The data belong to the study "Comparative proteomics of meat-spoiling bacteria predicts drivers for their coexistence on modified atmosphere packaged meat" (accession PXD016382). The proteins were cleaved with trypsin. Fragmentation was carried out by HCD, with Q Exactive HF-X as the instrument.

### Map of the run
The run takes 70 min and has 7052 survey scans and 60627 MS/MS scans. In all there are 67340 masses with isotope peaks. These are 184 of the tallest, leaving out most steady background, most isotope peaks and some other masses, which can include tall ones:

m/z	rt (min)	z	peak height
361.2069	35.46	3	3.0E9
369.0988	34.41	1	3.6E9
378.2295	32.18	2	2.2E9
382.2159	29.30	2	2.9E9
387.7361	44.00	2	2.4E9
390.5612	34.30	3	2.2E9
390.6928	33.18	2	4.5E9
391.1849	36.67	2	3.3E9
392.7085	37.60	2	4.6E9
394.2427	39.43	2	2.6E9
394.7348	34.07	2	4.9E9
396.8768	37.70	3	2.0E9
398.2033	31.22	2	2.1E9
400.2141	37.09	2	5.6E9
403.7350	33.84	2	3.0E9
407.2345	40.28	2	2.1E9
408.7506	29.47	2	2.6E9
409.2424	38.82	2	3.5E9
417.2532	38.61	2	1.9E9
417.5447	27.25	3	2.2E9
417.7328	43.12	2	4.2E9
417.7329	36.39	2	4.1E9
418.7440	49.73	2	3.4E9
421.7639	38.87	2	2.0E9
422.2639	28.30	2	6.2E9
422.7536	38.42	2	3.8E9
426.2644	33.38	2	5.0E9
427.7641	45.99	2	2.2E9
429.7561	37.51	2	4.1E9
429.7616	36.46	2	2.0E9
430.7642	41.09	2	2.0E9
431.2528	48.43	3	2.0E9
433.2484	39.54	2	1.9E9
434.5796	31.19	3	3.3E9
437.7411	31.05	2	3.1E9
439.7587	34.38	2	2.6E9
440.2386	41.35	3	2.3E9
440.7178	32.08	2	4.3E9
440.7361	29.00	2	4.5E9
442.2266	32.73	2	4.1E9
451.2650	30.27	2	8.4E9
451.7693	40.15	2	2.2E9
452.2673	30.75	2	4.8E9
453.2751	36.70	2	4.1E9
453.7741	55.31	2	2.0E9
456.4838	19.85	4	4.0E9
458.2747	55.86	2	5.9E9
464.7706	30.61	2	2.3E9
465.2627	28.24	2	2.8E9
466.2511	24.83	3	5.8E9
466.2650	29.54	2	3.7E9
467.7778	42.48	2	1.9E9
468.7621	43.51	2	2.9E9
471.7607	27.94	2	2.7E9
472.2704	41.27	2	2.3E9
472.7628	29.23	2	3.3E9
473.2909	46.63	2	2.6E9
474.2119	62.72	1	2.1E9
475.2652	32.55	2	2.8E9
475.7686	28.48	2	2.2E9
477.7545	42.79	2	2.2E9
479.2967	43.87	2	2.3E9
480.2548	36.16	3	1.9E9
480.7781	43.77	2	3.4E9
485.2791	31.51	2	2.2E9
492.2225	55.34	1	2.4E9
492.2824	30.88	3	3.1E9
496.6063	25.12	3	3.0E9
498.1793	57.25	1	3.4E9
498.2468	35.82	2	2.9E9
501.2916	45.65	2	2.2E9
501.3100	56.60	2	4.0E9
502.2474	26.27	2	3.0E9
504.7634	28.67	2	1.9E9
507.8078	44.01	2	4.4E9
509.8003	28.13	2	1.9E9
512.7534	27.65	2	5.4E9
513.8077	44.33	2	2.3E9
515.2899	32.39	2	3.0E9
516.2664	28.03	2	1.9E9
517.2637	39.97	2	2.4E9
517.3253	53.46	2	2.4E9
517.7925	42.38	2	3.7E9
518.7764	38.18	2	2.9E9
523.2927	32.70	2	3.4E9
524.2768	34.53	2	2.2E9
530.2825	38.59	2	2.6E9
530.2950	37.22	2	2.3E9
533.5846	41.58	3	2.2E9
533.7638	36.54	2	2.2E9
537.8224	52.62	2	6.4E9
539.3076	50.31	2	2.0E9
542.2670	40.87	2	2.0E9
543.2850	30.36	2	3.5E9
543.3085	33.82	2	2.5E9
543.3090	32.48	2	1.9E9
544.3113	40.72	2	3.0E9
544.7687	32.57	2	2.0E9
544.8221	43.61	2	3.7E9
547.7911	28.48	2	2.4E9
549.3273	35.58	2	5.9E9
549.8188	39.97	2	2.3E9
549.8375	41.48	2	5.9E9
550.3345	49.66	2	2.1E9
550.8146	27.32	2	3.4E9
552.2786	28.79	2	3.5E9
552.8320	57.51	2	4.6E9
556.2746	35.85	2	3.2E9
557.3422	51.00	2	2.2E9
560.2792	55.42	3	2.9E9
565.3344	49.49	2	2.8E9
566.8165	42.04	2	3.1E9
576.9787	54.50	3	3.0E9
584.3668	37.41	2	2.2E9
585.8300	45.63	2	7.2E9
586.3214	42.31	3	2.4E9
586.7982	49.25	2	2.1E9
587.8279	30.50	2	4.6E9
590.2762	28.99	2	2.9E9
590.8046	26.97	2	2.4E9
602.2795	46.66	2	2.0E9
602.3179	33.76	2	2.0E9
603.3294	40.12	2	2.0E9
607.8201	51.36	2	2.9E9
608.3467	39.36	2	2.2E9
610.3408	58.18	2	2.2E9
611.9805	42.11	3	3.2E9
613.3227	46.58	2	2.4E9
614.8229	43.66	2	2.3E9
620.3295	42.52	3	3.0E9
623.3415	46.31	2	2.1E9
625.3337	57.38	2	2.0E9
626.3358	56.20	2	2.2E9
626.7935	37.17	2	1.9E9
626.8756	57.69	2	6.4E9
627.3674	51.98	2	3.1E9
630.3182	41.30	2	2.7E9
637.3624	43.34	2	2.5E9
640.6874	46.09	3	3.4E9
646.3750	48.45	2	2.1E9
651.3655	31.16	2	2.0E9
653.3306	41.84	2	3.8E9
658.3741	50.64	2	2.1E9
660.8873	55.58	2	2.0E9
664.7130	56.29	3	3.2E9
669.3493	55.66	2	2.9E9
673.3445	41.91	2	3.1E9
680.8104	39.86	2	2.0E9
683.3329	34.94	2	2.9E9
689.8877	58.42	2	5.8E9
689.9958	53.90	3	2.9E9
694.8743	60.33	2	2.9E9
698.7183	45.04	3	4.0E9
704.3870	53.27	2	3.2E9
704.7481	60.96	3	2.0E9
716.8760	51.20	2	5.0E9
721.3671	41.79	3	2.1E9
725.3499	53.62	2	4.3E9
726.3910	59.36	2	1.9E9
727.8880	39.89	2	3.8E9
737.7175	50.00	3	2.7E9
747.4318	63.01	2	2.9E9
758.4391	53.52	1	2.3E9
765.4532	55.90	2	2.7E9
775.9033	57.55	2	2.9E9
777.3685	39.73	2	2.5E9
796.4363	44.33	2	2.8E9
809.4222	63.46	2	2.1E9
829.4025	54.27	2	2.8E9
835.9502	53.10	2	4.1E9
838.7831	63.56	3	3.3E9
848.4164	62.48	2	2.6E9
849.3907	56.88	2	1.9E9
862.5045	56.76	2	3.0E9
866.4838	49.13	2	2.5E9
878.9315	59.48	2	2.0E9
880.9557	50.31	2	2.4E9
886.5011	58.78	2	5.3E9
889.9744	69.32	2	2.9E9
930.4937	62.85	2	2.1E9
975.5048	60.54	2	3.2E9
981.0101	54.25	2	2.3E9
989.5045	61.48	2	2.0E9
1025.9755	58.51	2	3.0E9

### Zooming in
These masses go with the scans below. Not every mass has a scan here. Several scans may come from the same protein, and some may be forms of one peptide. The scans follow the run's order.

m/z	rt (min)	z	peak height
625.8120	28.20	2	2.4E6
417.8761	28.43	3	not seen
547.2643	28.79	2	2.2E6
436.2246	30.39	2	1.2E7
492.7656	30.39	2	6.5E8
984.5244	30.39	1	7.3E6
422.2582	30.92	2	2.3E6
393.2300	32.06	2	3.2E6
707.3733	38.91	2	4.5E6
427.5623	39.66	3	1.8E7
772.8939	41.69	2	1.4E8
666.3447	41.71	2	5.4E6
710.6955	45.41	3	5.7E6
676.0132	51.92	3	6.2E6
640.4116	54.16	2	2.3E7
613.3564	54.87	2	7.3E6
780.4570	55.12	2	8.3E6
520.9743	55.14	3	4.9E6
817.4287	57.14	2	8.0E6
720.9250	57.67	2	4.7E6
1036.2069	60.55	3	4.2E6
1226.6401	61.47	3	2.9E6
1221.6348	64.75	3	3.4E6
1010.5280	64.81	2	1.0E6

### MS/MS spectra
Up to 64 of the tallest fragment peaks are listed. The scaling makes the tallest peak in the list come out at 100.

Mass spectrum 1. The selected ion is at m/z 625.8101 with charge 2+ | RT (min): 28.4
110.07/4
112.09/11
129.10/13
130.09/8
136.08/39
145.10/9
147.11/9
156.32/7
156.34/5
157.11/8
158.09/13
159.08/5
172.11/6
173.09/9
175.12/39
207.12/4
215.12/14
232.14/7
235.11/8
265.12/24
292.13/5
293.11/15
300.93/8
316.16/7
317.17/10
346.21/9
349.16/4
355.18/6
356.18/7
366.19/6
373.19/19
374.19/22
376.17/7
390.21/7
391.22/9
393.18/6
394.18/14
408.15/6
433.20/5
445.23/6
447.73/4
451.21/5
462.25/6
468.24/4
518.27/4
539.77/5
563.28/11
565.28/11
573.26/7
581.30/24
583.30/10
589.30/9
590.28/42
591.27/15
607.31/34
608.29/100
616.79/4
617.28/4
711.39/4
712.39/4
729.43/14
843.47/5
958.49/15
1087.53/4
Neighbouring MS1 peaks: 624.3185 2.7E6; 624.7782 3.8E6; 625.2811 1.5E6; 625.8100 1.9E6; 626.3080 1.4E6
Interpretation: YEDNPEDLKK
Confidence in the match: probable
Identified fragments:
147.11	y1
729.43	y6
843.47	y7
958.49	y8
1087.53	y9
293.11	b2
408.15	b3
129.10	y1-H2O
130.09	y1-NH3
712.39	y6-NH3
265.12	a2
616.79	precursor-H2O++
617.28	precursor-NH3++
136.08	immonium Y

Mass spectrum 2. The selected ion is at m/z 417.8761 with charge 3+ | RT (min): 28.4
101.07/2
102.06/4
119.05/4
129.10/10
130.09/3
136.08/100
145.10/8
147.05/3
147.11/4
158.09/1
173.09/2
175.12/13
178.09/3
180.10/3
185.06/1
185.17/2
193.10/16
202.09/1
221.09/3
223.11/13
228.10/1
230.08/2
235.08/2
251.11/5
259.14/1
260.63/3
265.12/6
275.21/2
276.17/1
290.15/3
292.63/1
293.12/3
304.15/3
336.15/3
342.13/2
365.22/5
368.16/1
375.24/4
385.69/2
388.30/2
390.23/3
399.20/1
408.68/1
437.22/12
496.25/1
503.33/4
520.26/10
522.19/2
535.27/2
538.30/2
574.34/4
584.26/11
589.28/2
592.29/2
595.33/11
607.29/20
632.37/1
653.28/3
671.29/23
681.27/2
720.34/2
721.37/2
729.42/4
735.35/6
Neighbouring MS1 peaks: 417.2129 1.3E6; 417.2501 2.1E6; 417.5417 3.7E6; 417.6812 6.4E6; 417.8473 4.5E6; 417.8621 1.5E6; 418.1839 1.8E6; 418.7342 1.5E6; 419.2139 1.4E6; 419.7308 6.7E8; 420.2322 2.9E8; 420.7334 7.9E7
Interpretation: YEDNPEDLKK via the M+1 peak
Confidence in the match: probable
Identified fragments:
147.11	y1
275.21	y2
388.30	y3
632.37	y5
729.42	y6
365.22	y6++
293.12	b2
522.19	b4
129.10	y1-H2O
130.09	y1-NH3
535.27	y9-H2O++
265.12	a2
342.13	internal PED
102.06	immonium E
136.08	immonium Y

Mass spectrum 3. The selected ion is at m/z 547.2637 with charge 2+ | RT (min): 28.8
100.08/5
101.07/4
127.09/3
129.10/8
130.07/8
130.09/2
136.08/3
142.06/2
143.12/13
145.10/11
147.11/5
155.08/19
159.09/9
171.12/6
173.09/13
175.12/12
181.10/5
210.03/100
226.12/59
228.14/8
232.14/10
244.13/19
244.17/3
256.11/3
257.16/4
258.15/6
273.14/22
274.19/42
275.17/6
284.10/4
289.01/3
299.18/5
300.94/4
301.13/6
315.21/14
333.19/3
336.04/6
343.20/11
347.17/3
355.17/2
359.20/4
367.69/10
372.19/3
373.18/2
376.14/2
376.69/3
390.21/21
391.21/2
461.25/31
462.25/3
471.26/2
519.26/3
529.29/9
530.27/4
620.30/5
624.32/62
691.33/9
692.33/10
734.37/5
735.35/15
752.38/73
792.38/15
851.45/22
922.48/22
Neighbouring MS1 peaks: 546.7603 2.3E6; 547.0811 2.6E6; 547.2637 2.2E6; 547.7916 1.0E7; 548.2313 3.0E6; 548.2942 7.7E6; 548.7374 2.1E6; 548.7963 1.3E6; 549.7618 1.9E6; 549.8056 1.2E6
Interpretation: no peptide assigned

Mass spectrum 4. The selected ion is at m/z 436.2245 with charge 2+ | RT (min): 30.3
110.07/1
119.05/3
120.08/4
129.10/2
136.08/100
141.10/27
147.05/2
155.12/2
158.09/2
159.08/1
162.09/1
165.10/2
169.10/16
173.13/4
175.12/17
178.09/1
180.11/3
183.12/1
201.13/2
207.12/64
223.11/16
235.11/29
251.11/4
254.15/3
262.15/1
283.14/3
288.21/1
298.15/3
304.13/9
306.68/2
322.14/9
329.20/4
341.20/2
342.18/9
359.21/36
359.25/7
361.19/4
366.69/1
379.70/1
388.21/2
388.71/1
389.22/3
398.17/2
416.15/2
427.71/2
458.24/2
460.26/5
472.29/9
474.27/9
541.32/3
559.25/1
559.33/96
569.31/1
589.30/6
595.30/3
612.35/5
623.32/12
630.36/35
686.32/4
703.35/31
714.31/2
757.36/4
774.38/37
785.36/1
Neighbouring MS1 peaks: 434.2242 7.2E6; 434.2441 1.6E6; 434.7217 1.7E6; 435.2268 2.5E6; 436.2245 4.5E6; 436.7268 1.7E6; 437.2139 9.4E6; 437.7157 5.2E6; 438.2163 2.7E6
Interpretation: PANDDAIR
Confidence in the match: confident
Identified fragments:
175.12	y1
288.21	y2
359.25	y3
474.27	y4
589.30	y5
703.35	y6
774.38	y7
169.10	b2
283.14	b3
398.17	b4
158.09	y1-NH3
686.32	y6-NH3
757.36	y7-NH3
141.10	a2
427.71	precursor-NH3++
416.15	internal ANDD

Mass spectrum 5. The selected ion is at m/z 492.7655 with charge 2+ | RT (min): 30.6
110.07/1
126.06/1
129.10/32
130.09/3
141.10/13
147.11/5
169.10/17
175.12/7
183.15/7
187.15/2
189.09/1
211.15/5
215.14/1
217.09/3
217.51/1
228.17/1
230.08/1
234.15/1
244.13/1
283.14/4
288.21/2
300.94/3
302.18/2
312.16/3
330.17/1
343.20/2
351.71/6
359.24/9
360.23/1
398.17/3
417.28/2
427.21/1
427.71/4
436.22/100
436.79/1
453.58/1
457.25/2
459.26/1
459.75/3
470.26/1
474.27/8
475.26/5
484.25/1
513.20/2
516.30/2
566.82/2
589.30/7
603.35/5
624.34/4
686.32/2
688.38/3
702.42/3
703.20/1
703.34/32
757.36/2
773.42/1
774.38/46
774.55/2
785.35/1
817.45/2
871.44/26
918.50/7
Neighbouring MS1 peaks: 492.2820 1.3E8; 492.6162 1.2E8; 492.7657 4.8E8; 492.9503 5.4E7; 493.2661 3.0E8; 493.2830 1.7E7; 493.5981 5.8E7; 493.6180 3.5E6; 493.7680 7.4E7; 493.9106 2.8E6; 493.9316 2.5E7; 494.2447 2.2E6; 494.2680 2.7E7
Against scan 4, this peptide measures about 113.08 Da heavier. The two peak together, so the shorter may have broken off the longer in the ion source. Recurring here: scan 4's y1, y2, y3, y4, y5, y6 and y7.
Interpretation: IPANDDAIR
Confidence in the match: confident
Identified fragments:
175.12	y1
288.21	y2
359.24	y3
474.27	y4
589.30	y5
703.34	y6
774.38	y7
871.44	y8
436.22	y8++
211.15	b2
457.25	y4-NH3
686.32	y6-NH3
757.36	y7-NH3
427.21	y8-H2O++
427.71	y8-NH3++
183.15	a2
484.25	precursor-NH3++
141.10	internal PA-CO
169.10	internal PA
230.08	internal ND
283.14	internal PAN
398.17	internal PAND
513.20	internal PANDD
Probable second peptide in the scan: VKDTITDVKDNVK, 3+, precursor 492.28. Ions: y1 147.11, b2 228.17, b3 343.20, y3 360.23, y4 475.26, y5 603.35, y6 702.42, b7 773.42, y7 817.45, y8 918.50

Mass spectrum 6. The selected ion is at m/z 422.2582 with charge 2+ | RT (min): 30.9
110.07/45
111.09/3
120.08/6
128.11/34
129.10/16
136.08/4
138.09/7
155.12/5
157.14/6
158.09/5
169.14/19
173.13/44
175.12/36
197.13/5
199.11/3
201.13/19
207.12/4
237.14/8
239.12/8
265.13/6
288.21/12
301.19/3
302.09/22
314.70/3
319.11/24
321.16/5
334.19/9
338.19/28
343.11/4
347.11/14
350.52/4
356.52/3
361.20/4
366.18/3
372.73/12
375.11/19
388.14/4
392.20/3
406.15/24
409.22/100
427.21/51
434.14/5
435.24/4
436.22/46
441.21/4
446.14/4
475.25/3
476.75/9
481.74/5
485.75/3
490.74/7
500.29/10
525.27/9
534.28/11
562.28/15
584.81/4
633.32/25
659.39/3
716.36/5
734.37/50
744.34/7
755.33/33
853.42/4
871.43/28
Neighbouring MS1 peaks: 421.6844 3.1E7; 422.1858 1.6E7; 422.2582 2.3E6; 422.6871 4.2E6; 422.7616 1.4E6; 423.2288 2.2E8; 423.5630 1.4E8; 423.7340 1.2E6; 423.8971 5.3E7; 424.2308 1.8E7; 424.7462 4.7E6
Interpretation: not identified

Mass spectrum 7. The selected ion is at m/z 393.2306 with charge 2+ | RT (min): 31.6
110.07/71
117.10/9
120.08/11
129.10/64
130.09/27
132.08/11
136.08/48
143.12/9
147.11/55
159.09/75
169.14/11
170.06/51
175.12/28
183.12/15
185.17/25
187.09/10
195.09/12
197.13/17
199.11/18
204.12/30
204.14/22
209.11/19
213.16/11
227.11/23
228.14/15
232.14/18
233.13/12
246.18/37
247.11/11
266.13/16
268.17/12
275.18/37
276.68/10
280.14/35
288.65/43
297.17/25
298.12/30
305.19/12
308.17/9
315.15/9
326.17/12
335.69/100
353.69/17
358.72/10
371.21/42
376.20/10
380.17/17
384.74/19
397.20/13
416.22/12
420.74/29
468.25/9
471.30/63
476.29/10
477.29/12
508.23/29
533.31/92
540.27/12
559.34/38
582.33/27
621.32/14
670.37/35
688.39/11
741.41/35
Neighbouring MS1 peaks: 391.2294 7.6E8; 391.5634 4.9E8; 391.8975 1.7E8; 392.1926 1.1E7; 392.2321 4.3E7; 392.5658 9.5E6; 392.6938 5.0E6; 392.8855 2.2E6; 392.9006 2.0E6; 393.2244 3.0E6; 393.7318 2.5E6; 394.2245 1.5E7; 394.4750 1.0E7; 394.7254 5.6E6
Interpretation: PEVVDVK
Confidence in the match: likely
Identified fragments:
147.11	y1
246.18	y2
688.39	y6
227.11	b2
326.17	b3
540.27	b5
129.10	y1-H2O
130.09	y1-NH3
199.11	a2

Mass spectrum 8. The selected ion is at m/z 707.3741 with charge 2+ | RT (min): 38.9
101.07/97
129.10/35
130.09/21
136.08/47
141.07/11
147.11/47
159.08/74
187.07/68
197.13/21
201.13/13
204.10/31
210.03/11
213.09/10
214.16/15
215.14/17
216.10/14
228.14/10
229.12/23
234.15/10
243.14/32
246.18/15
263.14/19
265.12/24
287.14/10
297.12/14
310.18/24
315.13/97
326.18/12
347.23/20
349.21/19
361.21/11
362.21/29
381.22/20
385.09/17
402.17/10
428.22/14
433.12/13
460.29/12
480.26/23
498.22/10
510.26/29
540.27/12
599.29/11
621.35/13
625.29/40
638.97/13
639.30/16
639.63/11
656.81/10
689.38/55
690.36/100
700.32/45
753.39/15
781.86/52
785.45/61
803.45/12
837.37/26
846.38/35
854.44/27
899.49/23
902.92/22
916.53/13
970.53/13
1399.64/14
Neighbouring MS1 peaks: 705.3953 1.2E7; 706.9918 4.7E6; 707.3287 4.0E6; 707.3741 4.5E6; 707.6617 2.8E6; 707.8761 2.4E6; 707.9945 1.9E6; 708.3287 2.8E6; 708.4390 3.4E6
Interpretation: IDTNANPEVVDVK
Confidence in the match: confident
Identified fragments:
147.11	y1
246.18	y2
361.21	y3
785.45	y7
899.49	y8
970.53	y9
229.12	b2
129.10	y1-H2O
130.09	y1-NH3
498.22	b5-NH3
201.13	a2

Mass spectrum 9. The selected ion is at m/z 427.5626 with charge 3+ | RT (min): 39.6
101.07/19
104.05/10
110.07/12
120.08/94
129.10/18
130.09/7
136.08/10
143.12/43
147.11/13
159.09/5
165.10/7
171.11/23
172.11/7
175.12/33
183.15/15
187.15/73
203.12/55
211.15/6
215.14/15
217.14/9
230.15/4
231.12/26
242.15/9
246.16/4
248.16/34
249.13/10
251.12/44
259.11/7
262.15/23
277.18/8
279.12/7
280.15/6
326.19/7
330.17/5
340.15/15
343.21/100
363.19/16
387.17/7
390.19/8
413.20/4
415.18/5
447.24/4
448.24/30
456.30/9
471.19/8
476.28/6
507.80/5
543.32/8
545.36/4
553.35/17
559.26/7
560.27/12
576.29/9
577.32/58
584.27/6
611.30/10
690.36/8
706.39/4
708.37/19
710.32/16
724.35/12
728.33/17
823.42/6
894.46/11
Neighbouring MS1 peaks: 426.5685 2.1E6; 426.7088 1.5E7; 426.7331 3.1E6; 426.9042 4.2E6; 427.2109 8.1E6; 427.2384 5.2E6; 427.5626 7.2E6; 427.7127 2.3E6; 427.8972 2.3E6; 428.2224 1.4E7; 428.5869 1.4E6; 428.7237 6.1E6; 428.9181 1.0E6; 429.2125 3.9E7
Interpretation: MAHMIGSPLPAR
Confidence in the match: confident
Identified fragments:
175.12	y1
246.16	y2
343.21	y3
172.11	y3++
456.30	y4
553.35	y5
277.18	y5++
340.15	b3
471.19	b4
584.27	b5
728.33	b7
413.20	b8++
326.19	y3-NH3
710.32	b7-H2O
104.05	immonium M
110.07	immonium H

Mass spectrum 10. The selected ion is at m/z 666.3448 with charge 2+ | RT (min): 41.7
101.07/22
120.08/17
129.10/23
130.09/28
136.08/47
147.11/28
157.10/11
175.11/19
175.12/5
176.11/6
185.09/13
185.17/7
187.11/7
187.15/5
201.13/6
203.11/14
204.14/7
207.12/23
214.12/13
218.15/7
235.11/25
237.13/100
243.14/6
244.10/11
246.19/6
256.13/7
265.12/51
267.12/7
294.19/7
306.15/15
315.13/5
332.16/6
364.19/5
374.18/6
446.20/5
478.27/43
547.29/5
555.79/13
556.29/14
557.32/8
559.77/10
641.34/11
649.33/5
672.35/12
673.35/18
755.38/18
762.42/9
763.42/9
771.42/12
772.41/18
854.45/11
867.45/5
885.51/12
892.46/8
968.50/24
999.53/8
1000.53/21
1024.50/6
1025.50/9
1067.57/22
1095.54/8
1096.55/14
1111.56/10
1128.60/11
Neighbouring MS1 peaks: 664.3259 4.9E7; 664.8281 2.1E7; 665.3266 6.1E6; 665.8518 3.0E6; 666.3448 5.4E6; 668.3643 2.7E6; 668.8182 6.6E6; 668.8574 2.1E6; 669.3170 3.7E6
Interpretation: TYVNVNYPYAK
Confidence in the match: confident
Identified fragments:
147.11	y1
218.15	y2
478.27	y4
641.34	y5
755.38	y6
854.45	y7
968.50	y8
1067.57	y9
265.12	b2
364.19	b3
129.10	y1-H2O
130.09	y1-NH3
201.13	y2-NH3
237.13	a2
207.12	internal YA-CO
214.12	internal VN
235.11	internal YA
332.16	internal PYA
136.08	immonium Y

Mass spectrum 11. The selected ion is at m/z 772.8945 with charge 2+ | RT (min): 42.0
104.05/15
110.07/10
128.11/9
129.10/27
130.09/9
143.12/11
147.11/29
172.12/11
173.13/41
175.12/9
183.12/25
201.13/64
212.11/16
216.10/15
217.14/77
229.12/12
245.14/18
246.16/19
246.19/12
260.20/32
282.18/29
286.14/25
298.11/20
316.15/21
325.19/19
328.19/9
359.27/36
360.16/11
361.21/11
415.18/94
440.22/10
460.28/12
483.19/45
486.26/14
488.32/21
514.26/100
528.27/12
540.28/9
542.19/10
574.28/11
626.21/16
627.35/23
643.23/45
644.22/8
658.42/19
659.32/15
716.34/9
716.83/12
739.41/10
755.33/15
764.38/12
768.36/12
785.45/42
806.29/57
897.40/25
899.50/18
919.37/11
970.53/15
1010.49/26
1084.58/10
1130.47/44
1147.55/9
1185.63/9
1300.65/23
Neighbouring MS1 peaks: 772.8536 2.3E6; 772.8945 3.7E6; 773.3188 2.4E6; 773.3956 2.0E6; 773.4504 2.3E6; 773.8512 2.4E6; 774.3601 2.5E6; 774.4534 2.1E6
Against scan 8, the neutral mass is about 131.04 Da heavier. Shared peaks include scan 8's y1, y2, y3, y7, y8 and y9. Shifted by that mass: scan 8's b2 to 360.16 (b3 here).
Interpretation: MIDTNANPEVVDVK
Confidence in the match: confident
Identified fragments:
147.11	y1
246.19	y2
361.21	y3
460.28	y4
785.45	y7
899.50	y8
970.53	y9
1084.58	y10
1185.63	y11
1300.65	y12
245.14	b2
360.16	b3
129.10	y1-H2O
130.09	y1-NH3
217.14	a2
764.38	precursor-NH3++
328.19	internal EVV
440.22	internal NPEV
104.05	immonium M

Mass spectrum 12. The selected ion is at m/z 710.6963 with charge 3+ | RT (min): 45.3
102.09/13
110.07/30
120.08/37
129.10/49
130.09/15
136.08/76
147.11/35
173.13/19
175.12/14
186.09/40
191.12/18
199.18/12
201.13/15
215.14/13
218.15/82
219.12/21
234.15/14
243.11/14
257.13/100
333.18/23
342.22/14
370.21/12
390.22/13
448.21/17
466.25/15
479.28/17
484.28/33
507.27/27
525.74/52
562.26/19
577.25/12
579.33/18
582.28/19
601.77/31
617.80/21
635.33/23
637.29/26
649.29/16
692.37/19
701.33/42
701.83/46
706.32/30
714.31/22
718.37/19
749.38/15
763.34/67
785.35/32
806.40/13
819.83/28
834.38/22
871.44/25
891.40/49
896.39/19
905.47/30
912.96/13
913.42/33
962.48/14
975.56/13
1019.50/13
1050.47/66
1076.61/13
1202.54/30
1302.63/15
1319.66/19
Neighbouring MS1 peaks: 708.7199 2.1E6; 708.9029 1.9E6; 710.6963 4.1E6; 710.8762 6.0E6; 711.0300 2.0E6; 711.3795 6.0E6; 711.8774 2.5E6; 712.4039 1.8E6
Interpretation: KLGVDYISVTYGAGGSGDNTR
Confidence in the match: confident
Identified fragments:
175.12	y1
390.22	y3
562.26	y5
649.29	y6
706.32	y7
763.34	y8
834.38	y9
891.40	y10
975.56	b9
1076.61	b10
479.28	b9-H2O++
186.09	internal GAG
243.11	internal GAGG
136.08	immonium Y

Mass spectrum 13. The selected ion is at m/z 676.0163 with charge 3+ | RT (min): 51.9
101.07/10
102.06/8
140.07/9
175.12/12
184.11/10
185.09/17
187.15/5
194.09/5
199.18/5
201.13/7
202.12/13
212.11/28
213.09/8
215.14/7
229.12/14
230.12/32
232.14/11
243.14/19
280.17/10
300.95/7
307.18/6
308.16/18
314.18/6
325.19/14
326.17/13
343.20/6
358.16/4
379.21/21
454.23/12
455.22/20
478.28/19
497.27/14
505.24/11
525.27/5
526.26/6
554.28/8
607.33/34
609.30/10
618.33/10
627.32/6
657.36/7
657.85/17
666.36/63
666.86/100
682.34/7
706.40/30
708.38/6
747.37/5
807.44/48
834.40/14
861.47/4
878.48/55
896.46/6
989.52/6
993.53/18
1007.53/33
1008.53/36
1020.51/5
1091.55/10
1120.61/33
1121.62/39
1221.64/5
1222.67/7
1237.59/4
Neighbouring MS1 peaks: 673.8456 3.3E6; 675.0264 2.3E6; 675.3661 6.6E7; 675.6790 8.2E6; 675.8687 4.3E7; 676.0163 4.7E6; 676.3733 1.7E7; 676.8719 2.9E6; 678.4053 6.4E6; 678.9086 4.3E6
Interpretation: DLLTHPDDLAVSEITNDR via the M+2 peak
Confidence in the match: probable
Identified fragments:
175.12	y1
505.24	y4
618.33	y5
747.37	y6
834.40	y7
229.12	b2
1020.51	b9
1091.55	b10
201.13	a2
102.06	immonium E

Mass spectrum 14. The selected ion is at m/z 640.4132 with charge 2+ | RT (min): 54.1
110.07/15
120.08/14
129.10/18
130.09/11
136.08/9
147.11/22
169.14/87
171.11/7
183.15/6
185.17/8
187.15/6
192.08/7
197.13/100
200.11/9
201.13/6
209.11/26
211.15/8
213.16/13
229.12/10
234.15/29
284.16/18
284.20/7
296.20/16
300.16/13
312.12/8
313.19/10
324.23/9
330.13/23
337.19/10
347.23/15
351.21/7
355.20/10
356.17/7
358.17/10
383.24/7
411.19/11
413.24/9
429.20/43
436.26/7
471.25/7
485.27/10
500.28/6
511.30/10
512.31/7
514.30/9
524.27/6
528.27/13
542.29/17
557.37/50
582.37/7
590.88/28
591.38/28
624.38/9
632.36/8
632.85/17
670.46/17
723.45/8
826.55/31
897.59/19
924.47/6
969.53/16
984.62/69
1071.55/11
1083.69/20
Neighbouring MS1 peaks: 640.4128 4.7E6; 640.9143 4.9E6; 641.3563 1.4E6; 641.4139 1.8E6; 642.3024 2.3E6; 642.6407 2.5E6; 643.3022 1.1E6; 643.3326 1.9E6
Interpretation: VPVSAGVLPIISK
Confidence in the match: confident
Identified fragments:
147.11	y1
234.15	y2
347.23	y3
557.37	y5
670.46	y6
826.55	y8
897.59	y9
984.62	y10
1083.69	y11
590.88	y12++
197.13	b2
296.20	b3
511.30	b6
723.45	b8
129.10	y1-H2O
130.09	y1-NH3
436.26	b5-H2O
169.14	a2
183.15	internal LP-CO
185.17	internal VL-CO
201.13	internal IS
211.15	internal LP
213.16	internal VL
284.16	internal PVS
324.23	internal LPI
355.20	internal PVSA
591.38	y12++ iso1

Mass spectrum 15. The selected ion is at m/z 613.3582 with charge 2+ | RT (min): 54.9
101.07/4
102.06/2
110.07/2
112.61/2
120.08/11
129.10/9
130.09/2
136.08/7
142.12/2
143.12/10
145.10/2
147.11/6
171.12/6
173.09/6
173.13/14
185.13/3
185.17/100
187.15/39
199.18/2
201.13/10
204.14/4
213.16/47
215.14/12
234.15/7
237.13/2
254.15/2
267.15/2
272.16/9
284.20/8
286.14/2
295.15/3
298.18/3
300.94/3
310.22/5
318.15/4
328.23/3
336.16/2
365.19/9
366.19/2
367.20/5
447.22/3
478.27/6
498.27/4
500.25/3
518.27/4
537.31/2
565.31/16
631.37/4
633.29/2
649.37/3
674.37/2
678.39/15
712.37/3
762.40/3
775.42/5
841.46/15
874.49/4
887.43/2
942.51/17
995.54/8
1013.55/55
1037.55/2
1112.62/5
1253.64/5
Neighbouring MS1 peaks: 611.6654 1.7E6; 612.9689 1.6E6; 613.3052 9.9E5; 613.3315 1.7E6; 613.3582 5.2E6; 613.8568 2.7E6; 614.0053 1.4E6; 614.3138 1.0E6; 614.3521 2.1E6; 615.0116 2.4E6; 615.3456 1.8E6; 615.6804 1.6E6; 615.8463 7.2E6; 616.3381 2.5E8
Interpretation: LVATYLSLMSK
Confidence in the match: probable
Identified fragments:
147.11	y1
234.15	y2
365.19	y3
478.27	y4
565.31	y5
678.39	y6
841.46	y7
942.51	y8
1013.55	y9
1112.62	y10
213.16	b2
284.20	b3
129.10	y1-H2O
130.09	y1-NH3
995.54	y9-H2O
498.27	y9-H2O++
185.17	a2
143.12	internal VA-CO
145.10	internal AT-CO
171.12	internal VA
173.09	internal AT
173.13	internal LS-CO
201.13	internal LS
254.15	internal VAT-H2O
272.16	internal VAT
318.15	internal ATY-H2O
336.16	internal ATY
136.08	immonium Y

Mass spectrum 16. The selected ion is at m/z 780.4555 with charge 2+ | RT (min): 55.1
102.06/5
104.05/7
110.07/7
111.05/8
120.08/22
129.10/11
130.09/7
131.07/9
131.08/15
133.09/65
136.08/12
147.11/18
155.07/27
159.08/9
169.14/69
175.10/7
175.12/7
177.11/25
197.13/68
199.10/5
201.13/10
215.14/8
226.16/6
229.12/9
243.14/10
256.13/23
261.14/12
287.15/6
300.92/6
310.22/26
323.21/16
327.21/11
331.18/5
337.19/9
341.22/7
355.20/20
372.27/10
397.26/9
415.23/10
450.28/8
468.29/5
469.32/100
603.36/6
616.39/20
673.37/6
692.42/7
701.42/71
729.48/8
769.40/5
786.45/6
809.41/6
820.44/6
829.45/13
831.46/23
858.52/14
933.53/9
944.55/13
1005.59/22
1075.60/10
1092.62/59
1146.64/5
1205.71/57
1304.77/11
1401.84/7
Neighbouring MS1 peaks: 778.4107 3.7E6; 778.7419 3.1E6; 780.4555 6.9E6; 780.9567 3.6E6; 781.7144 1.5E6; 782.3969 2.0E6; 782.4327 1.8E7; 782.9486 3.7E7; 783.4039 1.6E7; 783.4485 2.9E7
Interpretation: SAPVLSFEIFPPKK
Confidence in the match: confident
Identified fragments:
147.11	y1
372.27	y3
469.32	y4
616.39	y5
729.48	y6
858.52	y7
1005.59	y8
1092.62	y9
1205.71	y10
603.36	y10++
1304.77	y11
1401.84	y12
701.42	y12++
159.08	b2
256.13	b3
355.20	b4
129.10	y1-H2O
130.09	y1-NH3
1075.60	y9-NH3
692.42	y12-H2O++
337.19	b4-H2O
450.28	b5-H2O
131.08	a2
327.21	a4
169.14	internal PV-CO
197.13	internal PV
201.13	internal LS
215.14	internal EI-CO
226.16	internal PK
243.14	internal EI
310.22	internal PVL
323.21	internal PPK
673.37	internal PVLSFE
102.06	immonium E
120.08	immonium F

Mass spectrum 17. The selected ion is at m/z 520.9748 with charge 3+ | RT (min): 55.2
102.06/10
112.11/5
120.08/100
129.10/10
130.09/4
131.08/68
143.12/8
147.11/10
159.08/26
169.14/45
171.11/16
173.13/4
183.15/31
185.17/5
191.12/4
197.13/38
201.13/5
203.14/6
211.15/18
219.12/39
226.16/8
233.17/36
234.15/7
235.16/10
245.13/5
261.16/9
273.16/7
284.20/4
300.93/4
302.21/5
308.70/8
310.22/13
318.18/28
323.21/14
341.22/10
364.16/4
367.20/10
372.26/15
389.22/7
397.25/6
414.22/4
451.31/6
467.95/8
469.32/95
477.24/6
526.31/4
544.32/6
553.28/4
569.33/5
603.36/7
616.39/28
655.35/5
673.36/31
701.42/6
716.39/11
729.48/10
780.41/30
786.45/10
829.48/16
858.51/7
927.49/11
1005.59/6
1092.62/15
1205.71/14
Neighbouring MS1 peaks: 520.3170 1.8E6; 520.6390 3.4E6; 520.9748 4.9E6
Interpretation: SAPVLSFEIFPPKK via the M+1 peak
Confidence in the match: confident
Identified fragments:
147.11	y1
372.26	y3
469.32	y4
235.16	y4++
616.39	y5
308.70	y5++
729.48	y6
858.51	y7
1005.59	y8
1092.62	y9
1205.71	y10
603.36	y10++
701.42	y12++
467.95	y12+++
159.08	b2
129.10	y1-H2O
130.09	y1-NH3
451.31	y4-H2O
131.08	a2
169.14	internal PV-CO
173.13	internal LS-CO
197.13	internal PV
201.13	internal LS
226.16	internal PK
233.17	internal IF-CO
245.13	internal FP
261.16	internal IF
310.22	internal PVL
323.21	internal PPK
364.16	internal SFE
397.25	internal PVLS
477.24	internal LSFE
544.32	internal PVLSF
673.36	internal PVLSFE
102.06	immonium E
120.08	immonium F

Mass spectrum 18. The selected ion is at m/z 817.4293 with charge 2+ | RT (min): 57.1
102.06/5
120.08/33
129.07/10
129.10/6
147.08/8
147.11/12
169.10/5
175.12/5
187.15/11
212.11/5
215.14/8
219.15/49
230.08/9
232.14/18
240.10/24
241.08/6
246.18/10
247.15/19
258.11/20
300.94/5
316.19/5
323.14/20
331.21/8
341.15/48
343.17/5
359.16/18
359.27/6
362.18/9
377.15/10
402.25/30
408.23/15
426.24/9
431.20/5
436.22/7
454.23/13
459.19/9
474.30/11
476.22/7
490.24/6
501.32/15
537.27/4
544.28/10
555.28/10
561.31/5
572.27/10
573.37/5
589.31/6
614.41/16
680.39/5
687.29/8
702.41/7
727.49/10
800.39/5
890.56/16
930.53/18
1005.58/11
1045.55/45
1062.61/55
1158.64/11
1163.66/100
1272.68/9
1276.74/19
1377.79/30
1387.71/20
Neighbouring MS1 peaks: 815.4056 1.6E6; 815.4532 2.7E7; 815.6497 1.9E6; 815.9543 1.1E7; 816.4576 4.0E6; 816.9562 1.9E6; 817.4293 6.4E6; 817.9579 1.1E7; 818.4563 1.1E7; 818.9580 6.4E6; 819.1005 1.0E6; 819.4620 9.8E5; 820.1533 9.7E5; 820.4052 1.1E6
Interpretation: VFDNLDIDEVDIVK
Confidence in the match: confident
Identified fragments:
147.11	y1
246.18	y2
359.27	y3
474.30	y4
573.37	y5
702.41	y6
930.53	y8
1045.55	y9
1158.64	y10
1272.68	y11
1387.71	y12
247.15	b2
362.18	b3
476.22	b4
589.31	b5
129.10	y1-H2O
800.39	b7-NH3
219.15	a2
561.31	a5
343.17	internal DNL
377.15	internal FDN
490.24	internal FDNL
102.06	immonium E
120.08	immonium F
Probable second peptide in the scan: EQTITGDYLLVAVGR, 2+, precursor 817.95. Ions: y1 175.12, y2 232.14, b2 258.11, y3 331.21, b3 359.16, y4 402.25, y5 501.32, y6 614.41, y7 727.49, y8 890.56, y9 1005.58, y10 1062.61, y11 1163.66, y12 1276.74, y13 1377.79

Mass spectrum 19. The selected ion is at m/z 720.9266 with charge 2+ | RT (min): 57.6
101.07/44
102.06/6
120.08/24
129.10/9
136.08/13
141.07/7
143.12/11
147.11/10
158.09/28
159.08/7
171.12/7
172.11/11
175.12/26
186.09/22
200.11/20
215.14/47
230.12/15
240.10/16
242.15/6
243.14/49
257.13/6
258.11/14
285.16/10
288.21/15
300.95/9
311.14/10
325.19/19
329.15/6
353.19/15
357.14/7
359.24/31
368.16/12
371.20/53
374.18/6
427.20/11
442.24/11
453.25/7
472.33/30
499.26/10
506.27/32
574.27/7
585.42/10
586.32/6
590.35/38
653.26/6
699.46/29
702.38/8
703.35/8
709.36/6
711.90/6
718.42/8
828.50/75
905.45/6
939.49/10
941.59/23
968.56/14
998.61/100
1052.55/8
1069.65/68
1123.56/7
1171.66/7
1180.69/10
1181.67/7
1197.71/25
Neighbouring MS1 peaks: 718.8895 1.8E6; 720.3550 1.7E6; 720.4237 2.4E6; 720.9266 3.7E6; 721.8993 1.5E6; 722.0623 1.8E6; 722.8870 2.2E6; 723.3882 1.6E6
Interpretation: IEQAGIENILALR via the M+1 peak
Confidence in the match: confident
Identified fragments:
175.12	y1
288.21	y2
359.24	y3
472.33	y4
585.42	y5
699.46	y6
828.50	y7
941.59	y8
998.61	y9
1069.65	y10
1197.71	y11
243.14	b2
371.20	b3
442.24	b4
499.26	b5
158.09	y1-NH3
1180.69	y11-NH3
590.35	y11-H2O++
353.19	b3-H2O
215.14	a2
143.12	internal GI-CO
171.12	internal GI
172.11	internal QA-CO
200.11	internal QA
230.12	internal EQ-CO
240.10	internal EQ-H2O
242.15	internal AGI
257.13	internal QAG
258.11	internal EQ
311.14	internal EQA-H2O
329.15	internal EQA
101.07	immonium Q
102.06	immonium E

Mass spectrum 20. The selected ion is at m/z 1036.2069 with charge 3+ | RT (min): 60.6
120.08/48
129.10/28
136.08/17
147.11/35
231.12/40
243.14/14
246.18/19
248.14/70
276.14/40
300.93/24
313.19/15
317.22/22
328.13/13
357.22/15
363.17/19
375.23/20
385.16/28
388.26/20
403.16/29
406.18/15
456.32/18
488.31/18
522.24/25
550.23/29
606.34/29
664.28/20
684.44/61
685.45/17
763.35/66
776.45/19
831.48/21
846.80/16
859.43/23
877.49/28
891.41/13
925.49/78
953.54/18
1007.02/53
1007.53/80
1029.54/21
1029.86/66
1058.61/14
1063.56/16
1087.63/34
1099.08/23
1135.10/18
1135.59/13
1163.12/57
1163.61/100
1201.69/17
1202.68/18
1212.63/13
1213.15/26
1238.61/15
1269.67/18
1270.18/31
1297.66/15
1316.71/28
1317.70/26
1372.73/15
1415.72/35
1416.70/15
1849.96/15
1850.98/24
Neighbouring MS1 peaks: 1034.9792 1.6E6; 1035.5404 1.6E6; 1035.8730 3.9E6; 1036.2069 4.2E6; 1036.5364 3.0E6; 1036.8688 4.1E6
Interpretation: QFSGFNVGAAIYPEGHIDNPITGISMAGIK via the M+2 peak
Confidence in the match: probable
Identified fragments:
147.11	y1
317.22	y3
388.26	y4
606.34	y6
877.49	y9
1087.63	y11
1316.71	y13
1849.96	y18
925.49	y18++
1007.02	y19++
1063.56	y20++
1099.08	y21++
1163.12	y23++
1269.67	y25++
276.14	b2
363.17	b3
129.10	y1-H2O
403.16	b4-NH3
550.23	b5-NH3
664.28	b6-NH3
763.35	b7-NH3
891.41	b9-NH3
1238.61	b12-NH3
248.14	a2
1029.86	precursor-NH3+++
313.19	internal GAAI
406.18	internal SGFN
120.08	immonium F
136.08	immonium Y
1007.53	y19++ iso1
1163.61	y23++ iso1
1270.18	y25++ iso1

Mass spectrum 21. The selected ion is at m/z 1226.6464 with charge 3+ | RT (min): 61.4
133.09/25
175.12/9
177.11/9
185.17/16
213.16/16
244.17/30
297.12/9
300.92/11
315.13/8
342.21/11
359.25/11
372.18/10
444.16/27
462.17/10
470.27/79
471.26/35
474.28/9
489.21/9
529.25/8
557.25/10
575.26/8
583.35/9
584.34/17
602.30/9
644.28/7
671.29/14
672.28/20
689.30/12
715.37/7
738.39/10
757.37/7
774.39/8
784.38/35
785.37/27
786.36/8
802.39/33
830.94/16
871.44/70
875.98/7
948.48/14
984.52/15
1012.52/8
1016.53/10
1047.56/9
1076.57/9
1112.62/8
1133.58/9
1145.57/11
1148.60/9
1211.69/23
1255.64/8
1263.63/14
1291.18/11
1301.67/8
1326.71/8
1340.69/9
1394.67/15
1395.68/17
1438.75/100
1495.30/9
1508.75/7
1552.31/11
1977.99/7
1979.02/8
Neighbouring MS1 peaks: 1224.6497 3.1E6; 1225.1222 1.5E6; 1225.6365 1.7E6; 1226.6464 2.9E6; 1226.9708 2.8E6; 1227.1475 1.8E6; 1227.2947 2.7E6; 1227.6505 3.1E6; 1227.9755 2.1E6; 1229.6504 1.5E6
Compared with scan 5, the neutral mass is about 2693.40 Da heavier. The peaks in common include that scan's y1, y3, y4, y7 and y8.
Interpretation: EANM[Oxidation]LNIPVVAMIDTNANPEVVDVKIPANDDAIR
Confidence in the match: probable
Identified fragments:
175.12	y1
359.25	y3
474.28	y4
774.39	y7
871.44	y8
984.52	y9
1112.62	y10
1211.69	y11
1326.71	y12
875.98	y16++
1133.58	y21++
1255.64	y23++
1291.18	y24++
1340.69	y25++
1438.75	y27++
1495.30	y28++
1552.31	y29++
315.13	b3
462.17	b4
575.26	b5
689.30	b6
802.39	b7
1016.53	y19-H2O++
297.12	b3-H2O
444.16	b4-H2O
557.25	b5-H2O
671.29	b6-H2O
672.28	b6-NH3
738.39	b7-CH4SO
784.38	b7-H2O
785.37	b7-NH3
489.21	internal NM[Oxidation]LN

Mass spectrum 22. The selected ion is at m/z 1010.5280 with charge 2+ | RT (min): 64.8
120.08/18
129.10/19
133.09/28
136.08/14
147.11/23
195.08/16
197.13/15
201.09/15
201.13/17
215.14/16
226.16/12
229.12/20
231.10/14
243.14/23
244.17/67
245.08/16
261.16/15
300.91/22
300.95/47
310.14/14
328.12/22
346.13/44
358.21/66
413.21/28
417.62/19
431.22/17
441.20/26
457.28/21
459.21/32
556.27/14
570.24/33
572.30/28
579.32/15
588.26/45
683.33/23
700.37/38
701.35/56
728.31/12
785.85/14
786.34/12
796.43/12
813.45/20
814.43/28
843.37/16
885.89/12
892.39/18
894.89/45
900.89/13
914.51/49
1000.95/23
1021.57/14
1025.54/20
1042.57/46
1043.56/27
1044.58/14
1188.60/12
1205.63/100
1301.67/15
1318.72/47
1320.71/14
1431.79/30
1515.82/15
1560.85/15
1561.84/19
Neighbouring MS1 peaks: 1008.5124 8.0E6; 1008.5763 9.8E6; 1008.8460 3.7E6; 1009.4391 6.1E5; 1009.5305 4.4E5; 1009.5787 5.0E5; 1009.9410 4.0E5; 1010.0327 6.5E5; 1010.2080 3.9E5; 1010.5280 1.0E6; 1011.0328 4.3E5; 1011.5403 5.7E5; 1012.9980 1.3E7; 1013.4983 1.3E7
Interpretation: ETDIELLYQTLNEVNPK via the M+1 peak
Confidence in the match: confident
Identified fragments:
147.11	y1
244.17	y2
358.21	y3
457.28	y4
700.37	y6
813.45	y7
914.51	y8
1042.57	y9
1205.63	y10
1318.72	y11
1431.79	y12
1560.85	y13
231.10	b2
346.13	b3
459.21	b4
588.26	b5
701.35	b6
814.43	b7
129.10	y1-H2O
226.16	y2-H2O
796.43	y7-NH3
1025.54	y9-NH3
328.12	b3-H2O
441.20	b4-H2O
570.24	b5-H2O
683.33	b6-H2O
1188.60	b10-H2O
1301.67	b11-H2O
431.22	a4
197.13	internal TL-H2O
201.13	internal DI-CO
215.14	internal TL
229.12	internal DI
243.14	internal IE
136.08	immonium Y
1561.84	y13 iso1

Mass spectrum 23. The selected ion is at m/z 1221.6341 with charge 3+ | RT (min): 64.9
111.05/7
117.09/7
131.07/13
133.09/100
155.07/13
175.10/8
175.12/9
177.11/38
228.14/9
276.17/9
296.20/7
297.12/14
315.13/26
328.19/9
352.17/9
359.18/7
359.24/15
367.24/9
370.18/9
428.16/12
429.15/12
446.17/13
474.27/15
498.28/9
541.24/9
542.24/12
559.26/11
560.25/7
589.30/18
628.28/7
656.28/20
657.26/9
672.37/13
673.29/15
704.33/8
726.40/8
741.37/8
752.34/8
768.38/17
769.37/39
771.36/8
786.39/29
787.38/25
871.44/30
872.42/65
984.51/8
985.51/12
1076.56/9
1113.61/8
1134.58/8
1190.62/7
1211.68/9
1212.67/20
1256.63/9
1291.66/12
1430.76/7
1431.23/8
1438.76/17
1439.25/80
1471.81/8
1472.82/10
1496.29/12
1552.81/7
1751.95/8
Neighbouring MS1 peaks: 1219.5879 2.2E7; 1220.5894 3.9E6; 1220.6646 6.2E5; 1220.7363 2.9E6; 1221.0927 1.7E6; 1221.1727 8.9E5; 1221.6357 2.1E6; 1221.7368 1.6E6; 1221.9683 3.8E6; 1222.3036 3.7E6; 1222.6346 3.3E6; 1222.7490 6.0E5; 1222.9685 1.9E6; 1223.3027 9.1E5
Against scan 21, this peptide measures about 15.04 Da lighter. Recurring here: that scan's b3, y1, y3 and y4.
Interpretation: EANMLNIPVVAMIDTNANPEVVDVKIPAN[Deamidated]DDAIR
Confidence in the match: confident
Identified fragments:
175.12	y1
359.24	y3
474.27	y4
589.30	y5
704.33	y6
872.42	y8
985.51	y9
1113.61	y10
1212.67	y11
1751.95	y16
1076.56	y20++
1190.62	y22++
1291.66	y24++
1439.25	y27++
1552.81	y29++
315.13	b3
446.17	b4
559.26	b5
786.39	b7
297.12	b3-H2O
428.16	b4-H2O
429.15	b4-NH3
541.24	b5-H2O
542.24	b5-NH3
656.28	b6-NH3
768.38	b7-H2O
769.37	b7-NH3
228.14	internal LN
296.20	internal PVV
328.19	internal EVV
359.18	internal NML
367.24	internal PVVA
498.28	internal PVVAM

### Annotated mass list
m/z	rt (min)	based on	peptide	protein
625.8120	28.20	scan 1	YEDNPEDLKK	Methylenetetrahydrofolate reductase (A0AB35FYJ7)
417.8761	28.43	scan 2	YEDNPEDLKK via the M+1 peak	Methylenetetrahydrofolate reductase (A0AB35FYJ7)
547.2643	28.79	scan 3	unassigned	-
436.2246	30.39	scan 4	PANDDAIR	rpsB
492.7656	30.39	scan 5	IPANDDAIR	rpsB
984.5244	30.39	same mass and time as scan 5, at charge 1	IPANDDAIR	rpsB
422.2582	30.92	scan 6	unassigned	-
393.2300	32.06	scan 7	PEVVDVK (uncertain)	rpsB, if the peptide is right
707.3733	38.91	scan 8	IDTNANPEVVDVK	rpsB
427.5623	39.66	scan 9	MAHMIGSPLPAR	Methylenetetrahydrofolate reductase (A0AB35FYJ7)
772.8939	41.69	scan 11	MIDTNANPEVVDVK	rpsB
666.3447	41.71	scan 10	TYVNVNYPYAK	Methylenetetrahydrofolate reductase (A0AB35FYJ7)
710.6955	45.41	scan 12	KLGVDYISVTYGAGGSGDNTR	Methylenetetrahydrofolate reductase (A0AB35FYJ7)
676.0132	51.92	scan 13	DLLTHPDDLAVSEITNDR via the M+2 peak	mgtE
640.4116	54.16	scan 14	VPVSAGVLPIISK	Methylenetetrahydrofolate reductase (A0AB35FYJ7)
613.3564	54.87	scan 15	LVATYLSLMSK	mgtE
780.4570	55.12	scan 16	SAPVLSFEIFPPKK	Methylenetetrahydrofolate reductase (A0AB35FYJ7)
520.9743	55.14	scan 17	SAPVLSFEIFPPKK via the M+1 peak	Methylenetetrahydrofolate reductase (A0AB35FYJ7)
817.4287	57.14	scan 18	VFDNLDIDEVDIVK	mgtE
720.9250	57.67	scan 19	IEQAGIENILALR via the M+1 peak	Methylenetetrahydrofolate reductase (A0AB35FYJ7)
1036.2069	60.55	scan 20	QFSGFNVGAAIYPEGHIDNPITGISMAGIK via the M+2 peak	Methylenetetrahydrofolate reductase (A0AB35FYJ7)
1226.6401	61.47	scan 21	EANM[Oxidation]LNIPVVAMIDTNANPEVVDVKIPANDDAIR	rpsB
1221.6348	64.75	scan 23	EANMLNIPVVAMIDTNANPEVVDVKIPAN[Deamidated]DDAIR	rpsB
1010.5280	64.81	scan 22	ETDIELLYQTLNEVNPK via the M+1 peak	Methylenetetrahydrofolate reductase (A0AB35FYJ7)

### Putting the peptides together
- Scans 1, 2, 9, 10, 12, 14, 16, 17, 19, 20 and 22: 9 peptides of Methylenetetrahydrofolate reductase (KII88_03710, A0AB35FYJ7). These scans cover residues 12-63, 100-112, 119-129, 137-166, 201-213, 219-230 and 238-247 of its 304 residues.
- Scans 4, 5, 8, 11, 21 and 23: 5 peptides of Small ribosomal subunit protein uS2 (rpsB, A0ABS7V4V1). These scans cover residues 175-208 of its 259 residues. Scan 7 may belong here too.
- Scans 13, 15 and 18: 3 peptides of Magnesium transporter MgtE (mgtE, A0AB35FWU9). These scans cover residues 66-79, 112-122 and 193-210 of its 454 residues.